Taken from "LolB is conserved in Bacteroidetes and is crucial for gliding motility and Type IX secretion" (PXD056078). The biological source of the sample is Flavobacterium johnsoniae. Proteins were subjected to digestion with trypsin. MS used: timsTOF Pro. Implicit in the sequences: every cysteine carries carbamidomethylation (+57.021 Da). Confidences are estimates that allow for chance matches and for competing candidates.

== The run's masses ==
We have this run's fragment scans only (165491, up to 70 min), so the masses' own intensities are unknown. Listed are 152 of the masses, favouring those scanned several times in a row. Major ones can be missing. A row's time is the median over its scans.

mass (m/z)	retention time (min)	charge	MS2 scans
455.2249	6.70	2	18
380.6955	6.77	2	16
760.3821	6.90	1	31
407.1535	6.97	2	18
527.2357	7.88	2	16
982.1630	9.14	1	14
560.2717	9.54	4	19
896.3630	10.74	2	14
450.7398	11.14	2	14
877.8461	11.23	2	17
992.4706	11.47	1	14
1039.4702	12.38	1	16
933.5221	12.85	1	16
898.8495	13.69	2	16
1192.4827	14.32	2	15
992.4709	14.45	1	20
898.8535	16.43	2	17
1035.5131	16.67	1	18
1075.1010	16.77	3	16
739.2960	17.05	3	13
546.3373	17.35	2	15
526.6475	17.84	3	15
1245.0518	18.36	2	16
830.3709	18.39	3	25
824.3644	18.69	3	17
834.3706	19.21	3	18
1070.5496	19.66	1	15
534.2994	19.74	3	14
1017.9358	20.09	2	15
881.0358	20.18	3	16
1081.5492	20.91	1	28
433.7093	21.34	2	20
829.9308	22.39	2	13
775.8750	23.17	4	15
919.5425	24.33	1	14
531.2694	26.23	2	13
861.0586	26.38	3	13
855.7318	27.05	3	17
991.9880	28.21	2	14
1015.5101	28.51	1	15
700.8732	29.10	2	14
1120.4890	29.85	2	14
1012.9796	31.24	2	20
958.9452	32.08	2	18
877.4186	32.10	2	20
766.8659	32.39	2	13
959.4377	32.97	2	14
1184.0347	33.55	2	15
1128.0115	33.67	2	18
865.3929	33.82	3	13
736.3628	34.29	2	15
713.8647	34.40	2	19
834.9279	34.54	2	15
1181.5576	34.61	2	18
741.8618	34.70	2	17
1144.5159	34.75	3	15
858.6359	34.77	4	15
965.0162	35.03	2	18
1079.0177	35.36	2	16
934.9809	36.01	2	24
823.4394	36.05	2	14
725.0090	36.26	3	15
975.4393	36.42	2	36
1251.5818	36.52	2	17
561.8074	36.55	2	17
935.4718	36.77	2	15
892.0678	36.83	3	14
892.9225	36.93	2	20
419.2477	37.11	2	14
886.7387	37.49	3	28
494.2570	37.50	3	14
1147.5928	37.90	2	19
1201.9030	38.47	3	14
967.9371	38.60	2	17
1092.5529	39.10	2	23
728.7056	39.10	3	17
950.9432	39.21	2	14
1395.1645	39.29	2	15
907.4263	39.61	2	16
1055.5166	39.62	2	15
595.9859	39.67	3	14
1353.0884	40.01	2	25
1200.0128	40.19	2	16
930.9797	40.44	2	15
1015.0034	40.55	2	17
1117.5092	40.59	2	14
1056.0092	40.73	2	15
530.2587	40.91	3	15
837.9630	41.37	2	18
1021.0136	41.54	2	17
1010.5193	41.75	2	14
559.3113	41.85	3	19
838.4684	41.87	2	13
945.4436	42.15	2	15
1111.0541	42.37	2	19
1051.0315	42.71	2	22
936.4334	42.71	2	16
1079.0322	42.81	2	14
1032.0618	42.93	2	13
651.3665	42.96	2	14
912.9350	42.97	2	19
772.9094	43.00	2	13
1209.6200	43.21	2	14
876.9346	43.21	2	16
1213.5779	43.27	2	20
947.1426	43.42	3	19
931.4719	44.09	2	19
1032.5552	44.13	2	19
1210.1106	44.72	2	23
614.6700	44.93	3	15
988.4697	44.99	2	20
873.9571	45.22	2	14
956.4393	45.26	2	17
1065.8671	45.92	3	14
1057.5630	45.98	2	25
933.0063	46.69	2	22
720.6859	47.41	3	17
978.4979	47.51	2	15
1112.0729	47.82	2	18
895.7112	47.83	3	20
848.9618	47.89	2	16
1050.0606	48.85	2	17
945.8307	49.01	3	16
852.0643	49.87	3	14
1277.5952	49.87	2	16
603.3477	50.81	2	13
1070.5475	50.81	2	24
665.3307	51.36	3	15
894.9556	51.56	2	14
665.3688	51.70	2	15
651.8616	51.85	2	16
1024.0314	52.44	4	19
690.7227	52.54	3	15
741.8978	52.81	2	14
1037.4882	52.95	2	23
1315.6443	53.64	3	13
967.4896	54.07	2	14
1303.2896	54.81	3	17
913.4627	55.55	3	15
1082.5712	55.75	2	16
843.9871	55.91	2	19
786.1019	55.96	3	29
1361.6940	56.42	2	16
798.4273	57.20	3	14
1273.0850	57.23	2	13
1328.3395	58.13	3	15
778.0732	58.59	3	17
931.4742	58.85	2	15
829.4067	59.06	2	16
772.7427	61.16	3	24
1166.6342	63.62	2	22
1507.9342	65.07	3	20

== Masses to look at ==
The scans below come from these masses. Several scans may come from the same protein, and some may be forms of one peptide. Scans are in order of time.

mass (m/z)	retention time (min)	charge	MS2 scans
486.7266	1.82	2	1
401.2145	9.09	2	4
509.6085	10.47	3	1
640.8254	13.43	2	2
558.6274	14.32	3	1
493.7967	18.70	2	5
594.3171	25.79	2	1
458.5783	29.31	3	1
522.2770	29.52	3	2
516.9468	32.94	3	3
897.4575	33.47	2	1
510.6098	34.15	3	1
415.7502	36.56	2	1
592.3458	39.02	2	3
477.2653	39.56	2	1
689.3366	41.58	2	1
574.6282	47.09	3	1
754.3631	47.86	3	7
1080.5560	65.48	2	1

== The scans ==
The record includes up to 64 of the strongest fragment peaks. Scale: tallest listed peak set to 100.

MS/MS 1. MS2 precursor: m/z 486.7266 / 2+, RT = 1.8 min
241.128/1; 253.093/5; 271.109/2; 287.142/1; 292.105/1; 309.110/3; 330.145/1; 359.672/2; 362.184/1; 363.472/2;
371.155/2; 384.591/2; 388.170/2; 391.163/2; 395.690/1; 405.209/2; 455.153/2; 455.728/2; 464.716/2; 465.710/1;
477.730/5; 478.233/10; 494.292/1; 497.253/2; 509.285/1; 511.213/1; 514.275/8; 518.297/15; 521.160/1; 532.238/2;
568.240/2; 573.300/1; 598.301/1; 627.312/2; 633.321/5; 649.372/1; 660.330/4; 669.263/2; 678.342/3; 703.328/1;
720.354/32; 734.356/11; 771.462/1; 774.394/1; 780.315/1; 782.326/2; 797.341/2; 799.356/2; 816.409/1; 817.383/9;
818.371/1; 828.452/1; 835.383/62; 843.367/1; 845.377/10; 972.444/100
Best candidate: HDSDITER
Chance of being right: 99%
Fragment ions: 253.093 = b(2), 405.209 = y(3), 455.153 = b(4), 518.297 = y(4), 568.240 = b(5), 633.321 = y(5), 703.328 = y(6)-NH3, 720.354 = y(6), 780.315 = b(7)-H2O, 817.383 = y(7)-H2O, 835.383 = y(7), 972.444 = precursor

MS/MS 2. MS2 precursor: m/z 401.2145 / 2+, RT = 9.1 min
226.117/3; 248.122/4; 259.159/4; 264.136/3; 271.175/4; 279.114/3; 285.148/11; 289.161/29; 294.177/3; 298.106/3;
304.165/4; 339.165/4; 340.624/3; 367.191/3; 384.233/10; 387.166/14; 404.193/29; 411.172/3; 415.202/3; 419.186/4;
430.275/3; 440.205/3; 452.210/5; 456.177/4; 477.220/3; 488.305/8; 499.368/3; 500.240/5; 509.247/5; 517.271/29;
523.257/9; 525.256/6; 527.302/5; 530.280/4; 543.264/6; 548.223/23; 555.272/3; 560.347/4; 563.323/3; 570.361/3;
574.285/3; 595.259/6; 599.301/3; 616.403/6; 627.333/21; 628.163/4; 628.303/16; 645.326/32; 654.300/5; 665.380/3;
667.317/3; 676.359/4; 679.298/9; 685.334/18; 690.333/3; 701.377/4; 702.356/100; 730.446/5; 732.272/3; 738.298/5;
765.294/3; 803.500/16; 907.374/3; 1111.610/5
Best candidate: VGQIDNR
Chance of being right: 95%
Fragment ions: 289.161 = y(2), 387.166 = y(3)-NH3, 404.193 = y(3), 500.240 = y(4)-NH3, 517.271 = y(4), 627.333 = y(5)-H2O, 628.303 = y(5)-NH3, 645.326 = y(5), 685.334 = y(6)-NH3, 702.356 = y(6)

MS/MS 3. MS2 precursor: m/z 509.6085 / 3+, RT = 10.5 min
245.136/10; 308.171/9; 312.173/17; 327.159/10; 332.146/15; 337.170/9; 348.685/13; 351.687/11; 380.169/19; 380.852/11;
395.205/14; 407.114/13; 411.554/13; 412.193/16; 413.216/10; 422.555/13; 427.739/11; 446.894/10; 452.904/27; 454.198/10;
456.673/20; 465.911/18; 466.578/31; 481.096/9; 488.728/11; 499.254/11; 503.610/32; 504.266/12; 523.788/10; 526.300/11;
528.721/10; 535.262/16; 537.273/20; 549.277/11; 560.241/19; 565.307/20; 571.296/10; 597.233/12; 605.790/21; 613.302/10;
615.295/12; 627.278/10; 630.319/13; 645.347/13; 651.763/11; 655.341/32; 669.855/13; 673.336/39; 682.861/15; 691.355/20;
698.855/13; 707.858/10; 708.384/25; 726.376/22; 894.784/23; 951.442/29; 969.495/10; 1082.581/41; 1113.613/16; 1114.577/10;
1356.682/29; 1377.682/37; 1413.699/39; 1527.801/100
Best candidate: IGHHIDKAEIEHK
Chance of being right: 99%
Fragment ions: 308.171 = b(3), 332.146 = GHH internal, 337.170 = b(6)²⁺, 395.205 = y(3)-H2O, 413.216 = y(3), 427.739 = y(7)²⁺, 452.904 = y(11)³⁺, 503.610 = precursor-H2O³⁺, 526.300 = y(4), 645.347 = a(6), 655.341 = y(5), 669.855 = y(11)-H2O²⁺, 673.336 = b(6), 698.855 = y(12)-NH3²⁺, 726.376 = y(6), 969.495 = y(8), 1082.581 = y(9), 1356.682 = y(11), 1413.699 = y(12)

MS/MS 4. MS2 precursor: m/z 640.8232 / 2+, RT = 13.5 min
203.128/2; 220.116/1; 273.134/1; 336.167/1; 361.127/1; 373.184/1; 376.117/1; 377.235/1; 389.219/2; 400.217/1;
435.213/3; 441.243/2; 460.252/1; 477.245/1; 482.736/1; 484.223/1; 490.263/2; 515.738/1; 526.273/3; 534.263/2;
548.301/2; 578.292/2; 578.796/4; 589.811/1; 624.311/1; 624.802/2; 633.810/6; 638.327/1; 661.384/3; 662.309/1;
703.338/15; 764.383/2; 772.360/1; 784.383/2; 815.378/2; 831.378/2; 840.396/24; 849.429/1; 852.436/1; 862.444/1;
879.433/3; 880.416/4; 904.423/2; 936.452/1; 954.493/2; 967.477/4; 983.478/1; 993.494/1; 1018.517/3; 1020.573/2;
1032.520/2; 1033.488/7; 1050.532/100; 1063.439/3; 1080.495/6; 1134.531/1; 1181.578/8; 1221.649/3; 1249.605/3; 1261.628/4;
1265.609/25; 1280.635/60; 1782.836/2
Best candidate: VMPLHGEGAQNK
Chance of being right: 99%
Fragment ions: 389.219 = y(3), 460.252 = y(4), 477.245 = y(9)²⁺, 703.338 = y(7), 764.383 = b(7), 840.396 = y(8), 936.452 = y(9)-NH3, 1032.520 = y(10)-H2O, 1050.532 = y(10), 1134.531 = b(11), 1181.578 = y(11), 1280.635 = precursor

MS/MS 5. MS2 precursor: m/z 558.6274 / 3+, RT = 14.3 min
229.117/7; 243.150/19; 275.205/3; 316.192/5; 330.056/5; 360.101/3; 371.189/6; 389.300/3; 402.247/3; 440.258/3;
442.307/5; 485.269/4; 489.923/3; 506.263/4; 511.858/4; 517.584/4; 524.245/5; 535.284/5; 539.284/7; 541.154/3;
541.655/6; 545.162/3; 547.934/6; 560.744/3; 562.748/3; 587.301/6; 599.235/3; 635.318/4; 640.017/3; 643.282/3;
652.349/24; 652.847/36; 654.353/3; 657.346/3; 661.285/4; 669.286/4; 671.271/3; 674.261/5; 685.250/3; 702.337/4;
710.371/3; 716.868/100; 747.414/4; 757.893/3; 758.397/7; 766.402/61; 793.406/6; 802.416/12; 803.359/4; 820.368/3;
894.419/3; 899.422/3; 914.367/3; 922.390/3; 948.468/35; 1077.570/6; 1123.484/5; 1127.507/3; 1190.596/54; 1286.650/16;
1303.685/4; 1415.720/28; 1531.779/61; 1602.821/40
Best candidate: AAVEINKSDDENLKK
Chance of being right: 99%
Fragment ions: 229.117 = VE internal, 275.205 = y(2), 316.192 = y(5)²⁺, 360.101 = DDE internal, 371.189 = b(4), 485.269 = EINK internal, 587.301 = y(10)-NH3²⁺, 652.349 = y(11)²⁺, 652.847 = y(11)²⁺ iso1, 716.868 = y(12)²⁺, 757.893 = y(13)-NH3²⁺, 766.402 = y(13)²⁺, 793.406 = y(14)-NH3²⁺, 948.468 = y(8), 1190.596 = y(10), 1286.650 = y(11)-NH3, 1303.685 = y(11), 1415.720 = y(12)-NH3, 1531.779 = y(13), 1602.821 = y(14)

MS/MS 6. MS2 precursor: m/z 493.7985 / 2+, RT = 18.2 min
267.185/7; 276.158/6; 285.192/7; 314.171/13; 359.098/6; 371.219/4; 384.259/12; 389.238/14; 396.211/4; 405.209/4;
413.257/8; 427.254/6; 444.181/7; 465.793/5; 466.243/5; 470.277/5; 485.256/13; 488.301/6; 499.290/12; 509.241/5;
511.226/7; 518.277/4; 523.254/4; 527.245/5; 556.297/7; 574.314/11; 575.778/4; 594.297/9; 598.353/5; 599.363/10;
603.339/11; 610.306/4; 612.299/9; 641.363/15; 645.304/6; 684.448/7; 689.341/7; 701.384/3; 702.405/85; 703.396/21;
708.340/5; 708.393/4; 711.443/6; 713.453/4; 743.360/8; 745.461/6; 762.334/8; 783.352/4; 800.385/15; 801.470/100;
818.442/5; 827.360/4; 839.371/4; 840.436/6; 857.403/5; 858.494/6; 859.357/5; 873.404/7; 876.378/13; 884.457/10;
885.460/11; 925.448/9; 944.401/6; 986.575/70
Best candidate: GKVVDVIEK
Chance of being right: 99%
Fragment ions: 267.185 = b(3)-H2O, 276.158 = y(2), 285.192 = b(3), 314.171 = VVD internal, 384.259 = b(4), 389.238 = y(3), 427.254 = VDVI internal, 488.301 = y(4), 499.290 = b(5), 598.353 = b(6), 603.339 = y(5), 702.405 = y(6), 711.443 = b(7), 801.470 = y(7)

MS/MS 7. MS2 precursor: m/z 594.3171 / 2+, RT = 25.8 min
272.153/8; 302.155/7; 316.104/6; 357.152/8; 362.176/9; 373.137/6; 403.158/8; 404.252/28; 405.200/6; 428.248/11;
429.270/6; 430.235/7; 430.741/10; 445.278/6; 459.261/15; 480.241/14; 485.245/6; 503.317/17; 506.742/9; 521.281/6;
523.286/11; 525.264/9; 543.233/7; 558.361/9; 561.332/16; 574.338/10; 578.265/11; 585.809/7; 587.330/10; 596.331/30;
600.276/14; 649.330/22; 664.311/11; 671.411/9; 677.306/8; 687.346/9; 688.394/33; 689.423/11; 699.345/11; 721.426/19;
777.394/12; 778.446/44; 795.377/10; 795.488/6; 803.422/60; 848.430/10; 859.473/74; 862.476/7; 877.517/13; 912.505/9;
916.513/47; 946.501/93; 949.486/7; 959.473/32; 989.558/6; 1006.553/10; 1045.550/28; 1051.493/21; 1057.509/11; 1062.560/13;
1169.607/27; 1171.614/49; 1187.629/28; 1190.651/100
Best candidate: AAELDNAVSAVK
Chance of being right: 99%
Fragment ions: 404.252 = y(4), 503.317 = y(5), 523.286 = y(10)²⁺, 585.809 = precursor-NH3²⁺, 688.394 = y(7), 803.422 = y(8), 916.513 = y(9), 1045.550 = y(10), 1187.629 = precursor

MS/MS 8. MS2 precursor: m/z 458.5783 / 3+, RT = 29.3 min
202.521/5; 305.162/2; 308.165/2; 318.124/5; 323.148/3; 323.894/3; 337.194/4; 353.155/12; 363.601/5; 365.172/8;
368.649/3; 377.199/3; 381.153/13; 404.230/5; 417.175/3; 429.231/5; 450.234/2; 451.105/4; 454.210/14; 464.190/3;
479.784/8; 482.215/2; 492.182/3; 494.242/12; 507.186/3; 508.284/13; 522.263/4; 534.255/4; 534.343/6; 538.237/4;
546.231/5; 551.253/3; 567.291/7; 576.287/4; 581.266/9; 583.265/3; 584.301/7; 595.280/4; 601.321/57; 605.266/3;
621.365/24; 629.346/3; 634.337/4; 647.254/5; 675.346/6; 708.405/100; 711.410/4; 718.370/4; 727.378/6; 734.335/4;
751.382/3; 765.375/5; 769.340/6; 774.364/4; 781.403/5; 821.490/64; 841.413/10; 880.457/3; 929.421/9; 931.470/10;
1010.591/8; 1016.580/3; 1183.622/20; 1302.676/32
Best candidate: ATGEGHISSIVFR
Chance of being right: 99%
Fragment ions: 305.162 = y(2)-NH3, 381.153 = GEGH internal, 404.230 = y(3)-NH3, 479.784 = y(8)²⁺, 508.284 = y(9)²⁺, 534.343 = y(4), 601.321 = y(11)²⁺, 621.365 = y(5), 708.405 = y(6), 821.490 = y(7), 1183.622 = y(11)-H2O, 1302.676 = y(12)

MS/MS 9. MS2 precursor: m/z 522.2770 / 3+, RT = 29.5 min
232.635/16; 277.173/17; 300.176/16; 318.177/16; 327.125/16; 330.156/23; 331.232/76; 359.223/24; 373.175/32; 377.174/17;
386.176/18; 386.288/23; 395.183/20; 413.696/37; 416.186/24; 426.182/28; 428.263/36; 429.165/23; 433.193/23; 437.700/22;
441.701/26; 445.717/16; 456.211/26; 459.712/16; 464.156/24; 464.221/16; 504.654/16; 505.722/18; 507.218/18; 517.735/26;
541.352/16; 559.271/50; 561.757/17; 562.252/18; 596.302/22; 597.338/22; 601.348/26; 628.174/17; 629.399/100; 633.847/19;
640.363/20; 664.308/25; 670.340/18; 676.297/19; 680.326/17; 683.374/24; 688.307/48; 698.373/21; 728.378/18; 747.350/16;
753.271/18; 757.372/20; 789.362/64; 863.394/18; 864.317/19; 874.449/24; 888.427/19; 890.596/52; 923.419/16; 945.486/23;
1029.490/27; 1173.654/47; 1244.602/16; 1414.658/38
Best candidate: AM[Oxidation]RPSETFNAIIAK
Chance of being right: 90%
Fragment ions: 331.232 = y(3), 386.176 = b(7)-H2O²⁺, 395.183 = b(7)²⁺, 459.712 = b(8)-H2O²⁺, 559.271 = b(5), 562.252 = PSETF internal, 629.399 = y(6), 676.297 = PSETFN internal, 688.307 = b(6), 789.362 = b(7)

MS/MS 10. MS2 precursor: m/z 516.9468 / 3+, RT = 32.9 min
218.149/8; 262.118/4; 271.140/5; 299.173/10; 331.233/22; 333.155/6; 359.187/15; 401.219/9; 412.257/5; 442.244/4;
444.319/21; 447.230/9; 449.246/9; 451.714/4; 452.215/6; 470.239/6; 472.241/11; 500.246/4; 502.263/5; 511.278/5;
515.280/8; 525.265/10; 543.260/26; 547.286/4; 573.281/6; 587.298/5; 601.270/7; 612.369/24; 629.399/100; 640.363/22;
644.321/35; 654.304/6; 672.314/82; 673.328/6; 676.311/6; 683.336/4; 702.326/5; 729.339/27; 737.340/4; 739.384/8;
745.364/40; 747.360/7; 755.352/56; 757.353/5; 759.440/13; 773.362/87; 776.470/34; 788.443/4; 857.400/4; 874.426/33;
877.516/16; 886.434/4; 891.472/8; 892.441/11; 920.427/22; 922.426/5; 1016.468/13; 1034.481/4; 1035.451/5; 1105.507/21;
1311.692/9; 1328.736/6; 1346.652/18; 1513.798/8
Against scan 9, this peptide measures about 15.99 Da lighter. The peaks in common include scan 9's y(3) and y(6). Shifted by that mass: that scan's b(6) to 672.314, b(7) to 773.362.
Best candidate: AMRPSETFNAIIAK
Chance of being right: 99%
Fragment ions: 218.149 = y(2), 262.118 = FN internal, 299.173 = NAI internal, 331.233 = y(3), 333.155 = FNA internal, 359.187 = b(3), 412.257 = NAII internal, 444.319 = y(4), 451.714 = b(8)-H2O²⁺, 470.239 = RPSE internal, 511.278 = precursor-NH3³⁺, 515.280 = a(5), 525.265 = b(5)-H2O, 543.260 = b(5), 612.369 = y(6)-NH3, 629.399 = y(6), 644.321 = a(6), 654.304 = b(6)-H2O, 672.314 = b(6), 739.384 = y(13)²⁺, 745.364 = a(7), 755.352 = b(7)-H2O, 759.440 = y(7)-NH3, 773.362 = b(7), 776.470 = y(7), 877.516 = y(8), 892.441 = a(8), 920.427 = b(8), 1016.468 = b(9)-H2O, 1034.481 = b(9), 1105.507 = b(10), 1328.736 = y(12)-H2O

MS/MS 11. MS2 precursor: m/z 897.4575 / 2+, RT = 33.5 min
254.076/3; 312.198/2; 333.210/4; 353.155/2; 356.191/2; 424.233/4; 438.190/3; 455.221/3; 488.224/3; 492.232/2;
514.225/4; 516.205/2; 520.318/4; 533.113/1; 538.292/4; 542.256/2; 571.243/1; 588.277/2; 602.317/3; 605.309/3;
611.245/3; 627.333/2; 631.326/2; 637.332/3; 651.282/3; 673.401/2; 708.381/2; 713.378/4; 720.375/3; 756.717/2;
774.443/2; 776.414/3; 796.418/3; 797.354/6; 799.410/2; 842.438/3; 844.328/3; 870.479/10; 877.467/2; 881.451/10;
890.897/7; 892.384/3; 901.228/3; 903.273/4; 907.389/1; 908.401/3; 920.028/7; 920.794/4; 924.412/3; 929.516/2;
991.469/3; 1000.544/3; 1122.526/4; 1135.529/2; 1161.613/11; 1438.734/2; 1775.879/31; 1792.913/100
Best candidate: QNIGGYYQPTPELVSK
Chance of being right: 75%
Fragment ions: 333.210 = y(3), 356.191 = b(3), 776.414 = y(14)²⁺, 870.479 = y(8), 907.389 = b(8)-NH3, 924.412 = b(8), 1122.526 = b(10), 1161.613 = y(10), 1438.734 = y(13)

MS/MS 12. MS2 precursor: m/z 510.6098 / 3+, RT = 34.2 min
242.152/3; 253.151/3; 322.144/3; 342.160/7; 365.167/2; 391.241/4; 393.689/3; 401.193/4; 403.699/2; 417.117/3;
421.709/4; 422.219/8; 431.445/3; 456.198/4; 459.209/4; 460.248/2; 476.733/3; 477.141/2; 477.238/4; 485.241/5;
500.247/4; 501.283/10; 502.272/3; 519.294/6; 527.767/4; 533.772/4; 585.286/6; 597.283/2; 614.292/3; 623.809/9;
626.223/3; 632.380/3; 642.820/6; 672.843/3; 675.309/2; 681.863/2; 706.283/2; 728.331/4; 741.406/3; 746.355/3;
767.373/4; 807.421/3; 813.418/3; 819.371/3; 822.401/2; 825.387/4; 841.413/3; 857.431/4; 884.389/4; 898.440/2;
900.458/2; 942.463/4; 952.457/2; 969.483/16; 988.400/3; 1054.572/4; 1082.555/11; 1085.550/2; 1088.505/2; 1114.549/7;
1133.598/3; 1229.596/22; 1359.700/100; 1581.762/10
Best candidate: GILDRDNNLQIMK
Chance of being right: 90%
Fragment ions: 391.241 = y(3), 422.219 = y(7)-NH3²⁺, 500.247 = LDRD internal, 501.283 = y(4)-H2O, 502.272 = y(4)-NH3, 519.294 = y(4), 623.809 = y(10)²⁺, 632.380 = y(5), 767.373 = b(7)-NH3, 898.440 = b(8), 1114.549 = y(9)-NH3, 1229.596 = y(10)-NH3, 1359.700 = y(11)

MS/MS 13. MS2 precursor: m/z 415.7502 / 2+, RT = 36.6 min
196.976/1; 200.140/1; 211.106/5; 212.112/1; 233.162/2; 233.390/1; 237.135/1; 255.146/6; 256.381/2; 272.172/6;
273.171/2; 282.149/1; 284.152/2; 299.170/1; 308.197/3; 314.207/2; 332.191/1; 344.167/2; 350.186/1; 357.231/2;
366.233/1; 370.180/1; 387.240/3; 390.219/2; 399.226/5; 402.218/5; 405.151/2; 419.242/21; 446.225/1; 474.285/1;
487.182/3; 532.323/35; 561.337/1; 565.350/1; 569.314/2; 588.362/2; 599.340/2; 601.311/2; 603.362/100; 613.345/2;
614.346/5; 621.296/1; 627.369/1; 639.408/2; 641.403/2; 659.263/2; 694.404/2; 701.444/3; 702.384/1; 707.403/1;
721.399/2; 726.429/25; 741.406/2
Best candidate: NLALFPR
Chance of being right: 99%
Fragment ions: 200.140 = a(2), 211.106 = b(2)-NH3, 212.112 = b(2)-NH3 iso1, 255.146 = y(2)-NH3, 272.172 = y(2), 282.149 = b(3)-NH3, 299.170 = b(3), 402.218 = y(3)-NH3, 419.242 = y(3), 532.323 = y(4), 603.362 = y(5)

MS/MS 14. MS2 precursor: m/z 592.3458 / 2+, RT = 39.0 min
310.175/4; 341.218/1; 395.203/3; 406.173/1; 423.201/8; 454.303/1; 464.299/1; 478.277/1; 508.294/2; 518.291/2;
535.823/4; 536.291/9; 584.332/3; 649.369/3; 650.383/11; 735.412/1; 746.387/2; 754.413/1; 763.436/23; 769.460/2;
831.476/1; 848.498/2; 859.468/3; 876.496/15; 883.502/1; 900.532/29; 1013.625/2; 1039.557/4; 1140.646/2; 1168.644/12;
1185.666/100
Best candidate: no reliable match

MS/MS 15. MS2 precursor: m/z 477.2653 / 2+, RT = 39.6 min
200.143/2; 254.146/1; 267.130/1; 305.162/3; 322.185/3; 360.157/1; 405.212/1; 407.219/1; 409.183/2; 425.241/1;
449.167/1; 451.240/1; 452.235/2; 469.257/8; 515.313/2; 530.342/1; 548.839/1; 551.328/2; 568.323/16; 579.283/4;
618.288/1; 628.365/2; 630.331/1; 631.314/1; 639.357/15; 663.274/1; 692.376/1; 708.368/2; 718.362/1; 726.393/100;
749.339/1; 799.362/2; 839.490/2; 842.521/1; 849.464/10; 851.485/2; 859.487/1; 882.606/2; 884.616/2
Best candidate: NISAVFFR
Chance of being right: 99%
Fragment ions: 200.143 = a(2), 305.162 = y(2)-NH3, 322.185 = y(2), 405.212 = SAVF internal, 452.235 = y(3)-NH3, 469.257 = y(3), 568.323 = y(4), 639.357 = y(5), 726.393 = y(6), 839.490 = y(7)

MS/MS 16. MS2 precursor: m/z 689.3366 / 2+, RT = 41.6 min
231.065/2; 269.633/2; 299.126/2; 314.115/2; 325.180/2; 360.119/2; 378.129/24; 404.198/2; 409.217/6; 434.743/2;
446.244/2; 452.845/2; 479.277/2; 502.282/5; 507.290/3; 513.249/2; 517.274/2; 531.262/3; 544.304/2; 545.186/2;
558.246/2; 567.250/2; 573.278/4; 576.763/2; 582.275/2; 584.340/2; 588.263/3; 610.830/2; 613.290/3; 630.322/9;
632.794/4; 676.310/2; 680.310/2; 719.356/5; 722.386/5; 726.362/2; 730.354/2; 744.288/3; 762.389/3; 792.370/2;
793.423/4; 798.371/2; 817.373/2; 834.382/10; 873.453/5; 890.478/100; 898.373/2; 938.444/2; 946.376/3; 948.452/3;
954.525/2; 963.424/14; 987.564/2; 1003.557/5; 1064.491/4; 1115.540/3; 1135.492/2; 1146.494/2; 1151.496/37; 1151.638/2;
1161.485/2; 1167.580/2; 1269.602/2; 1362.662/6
Best candidate: LISTEDFYSFR
Chance of being right: 99%
Fragment ions: 409.217 = y(3), 544.304 = b(5), 567.250 = y(9)-H2O²⁺, 632.794 = y(10)²⁺, 719.356 = y(5), 834.382 = y(6), 946.376 = y(7)-NH3, 963.424 = y(7), 1151.496 = y(9)

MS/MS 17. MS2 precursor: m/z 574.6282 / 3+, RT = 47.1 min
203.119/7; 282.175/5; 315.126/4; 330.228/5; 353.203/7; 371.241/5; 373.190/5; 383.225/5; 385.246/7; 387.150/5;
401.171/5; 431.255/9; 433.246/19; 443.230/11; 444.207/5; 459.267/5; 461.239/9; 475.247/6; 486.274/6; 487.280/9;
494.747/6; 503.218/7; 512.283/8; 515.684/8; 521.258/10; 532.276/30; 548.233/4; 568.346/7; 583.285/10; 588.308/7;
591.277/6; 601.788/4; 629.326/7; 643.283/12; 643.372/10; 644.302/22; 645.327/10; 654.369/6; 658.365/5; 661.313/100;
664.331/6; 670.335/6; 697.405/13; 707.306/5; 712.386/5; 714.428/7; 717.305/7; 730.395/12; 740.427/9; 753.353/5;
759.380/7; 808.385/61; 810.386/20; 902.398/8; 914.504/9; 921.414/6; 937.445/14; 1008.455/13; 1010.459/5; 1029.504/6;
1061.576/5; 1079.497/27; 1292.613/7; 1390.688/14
Best candidate: AIFTPIAAEFEANEAK
Chance of being right: 99%
Fragment ions: 433.246 = b(4), 443.230 = y(4)-H2O, 444.207 = y(4)-NH3, 461.239 = y(4), 512.283 = b(5)-H2O, 532.276 = y(5), 643.372 = b(6), 645.327 = y(12)²⁺, 661.313 = y(6), 714.428 = b(7), 808.385 = y(7), 914.504 = b(9), 1008.455 = y(9), 1061.576 = b(10), 1079.497 = y(10), 1390.688 = y(13)

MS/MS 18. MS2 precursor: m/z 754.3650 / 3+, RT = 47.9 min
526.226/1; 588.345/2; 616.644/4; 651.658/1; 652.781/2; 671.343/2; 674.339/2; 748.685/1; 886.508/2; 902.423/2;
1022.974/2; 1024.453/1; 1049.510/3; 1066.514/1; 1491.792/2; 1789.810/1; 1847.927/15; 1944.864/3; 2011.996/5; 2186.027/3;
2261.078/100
Best candidate: unidentified

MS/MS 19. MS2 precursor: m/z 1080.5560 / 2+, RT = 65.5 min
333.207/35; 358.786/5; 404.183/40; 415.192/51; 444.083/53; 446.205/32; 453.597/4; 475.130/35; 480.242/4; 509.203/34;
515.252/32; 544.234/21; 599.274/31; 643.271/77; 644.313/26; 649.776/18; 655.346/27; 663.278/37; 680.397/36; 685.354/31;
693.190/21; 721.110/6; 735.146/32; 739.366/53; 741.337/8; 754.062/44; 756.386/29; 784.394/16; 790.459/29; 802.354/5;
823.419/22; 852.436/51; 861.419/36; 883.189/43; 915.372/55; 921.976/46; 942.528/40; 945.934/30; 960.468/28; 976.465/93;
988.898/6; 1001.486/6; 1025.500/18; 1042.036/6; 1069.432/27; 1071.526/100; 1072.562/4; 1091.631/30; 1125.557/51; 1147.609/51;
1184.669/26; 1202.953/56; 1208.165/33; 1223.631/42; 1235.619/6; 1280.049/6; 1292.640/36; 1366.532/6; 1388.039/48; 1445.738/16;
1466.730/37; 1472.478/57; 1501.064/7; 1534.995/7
Best candidate: TANQEVLLAMLPVLDDFDR
Chance of being right: 60%
Fragment ions: 415.192 = b(4), 544.234 = b(5), 739.366 = b(7)-NH3, 756.386 = b(7), 852.436 = b(8)-NH3, 861.419 = y(7)-H2O, 976.465 = y(8), 1071.526 = y(9)-H2O

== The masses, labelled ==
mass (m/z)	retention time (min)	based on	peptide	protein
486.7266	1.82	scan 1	HDSDITER	Predicted glycosyl hydrolase, GH43/DUF377 family (A0A1M5KP20)
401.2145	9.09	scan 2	VGQIDNR	Isocitrate dehydrogenase [NADP] (A0A1M5PWD0)
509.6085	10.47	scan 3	IGHHIDKAEIEHK	Predicted glycosyl hydrolase, GH43/DUF377 family (A0A1M5KP20)
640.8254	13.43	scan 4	VMPLHGEGAQNK	Predicted glycosyl hydrolase, GH43/DUF377 family (A0A1M5KP20)
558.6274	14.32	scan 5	AAVEINKSDDENLKK	grpE
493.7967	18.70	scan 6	GKVVDVIEK	grpE
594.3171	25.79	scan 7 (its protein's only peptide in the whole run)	AAELDNAVSAVK	Uncharacterized protein (A0A1J7BU58) (rests on one peptide)
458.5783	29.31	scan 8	ATGEGHISSIVFR	Predicted glycosyl hydrolase, GH43/DUF377 family (A0A1M5KP20)
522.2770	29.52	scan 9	AM[Oxidation]RPSETFNAIIAK	Isocitrate dehydrogenase [NADP] (A0A1M5PWD0)
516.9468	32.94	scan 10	AMRPSETFNAIIAK	Isocitrate dehydrogenase [NADP] (A0A1M5PWD0)
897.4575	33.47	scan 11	QNIGGYYQPTPELVSK (uncertain)	Isocitrate dehydrogenase [NADP] (A0A1M5PWD0), if the peptide is right
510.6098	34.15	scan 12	GILDRDNNLQIMK	Predicted glycosyl hydrolase, GH43/DUF377 family (A0A1M5KP20)
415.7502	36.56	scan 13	NLALFPR	Predicted glycosyl hydrolase, GH43/DUF377 family (A0A1M5KP20)
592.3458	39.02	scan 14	not assigned	-
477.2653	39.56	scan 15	NISAVFFR	Predicted glycosyl hydrolase, GH43/DUF377 family (A0A1M5KP20)
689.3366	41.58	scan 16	LISTEDFYSFR	Predicted glycosyl hydrolase, GH43/DUF377 family (A0A1M5KP20)
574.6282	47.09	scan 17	AIFTPIAAEFEANEAK	Isocitrate dehydrogenase [NADP] (A0A1M5PWD0)
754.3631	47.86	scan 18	not assigned	-
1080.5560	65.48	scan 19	TANQEVLLAMLPVLDDFDR (uncertain)	grpE, if the peptide is right

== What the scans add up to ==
- Scans 1, 3, 4, 8, 12, 13, 15 and 16: 8 peptides of Predicted glycosyl hydrolase, GH43/DUF377 family (SAMN05444388_103154, A0A1M5KP20). These scans cover residues 63-70, 139-151, 153-178, 254-261 and 307-336 of its 488 residues.
- Scans 2, 9, 10 and 17: 3 peptides of Isocitrate dehydrogenase [NADP] (SAMN05444388_10679, A0A1M5PWD0). These scans cover residues 650-656, 681-696 and 725-738 of its 740 residues. Scan 11 may belong here too.
- Scans 5 and 6: 2 peptides of Protein GrpE (grpE, A5F9S4). These scans cover residues 103-117 and 166-174 of its 192 residues. Scan 19 may belong here too.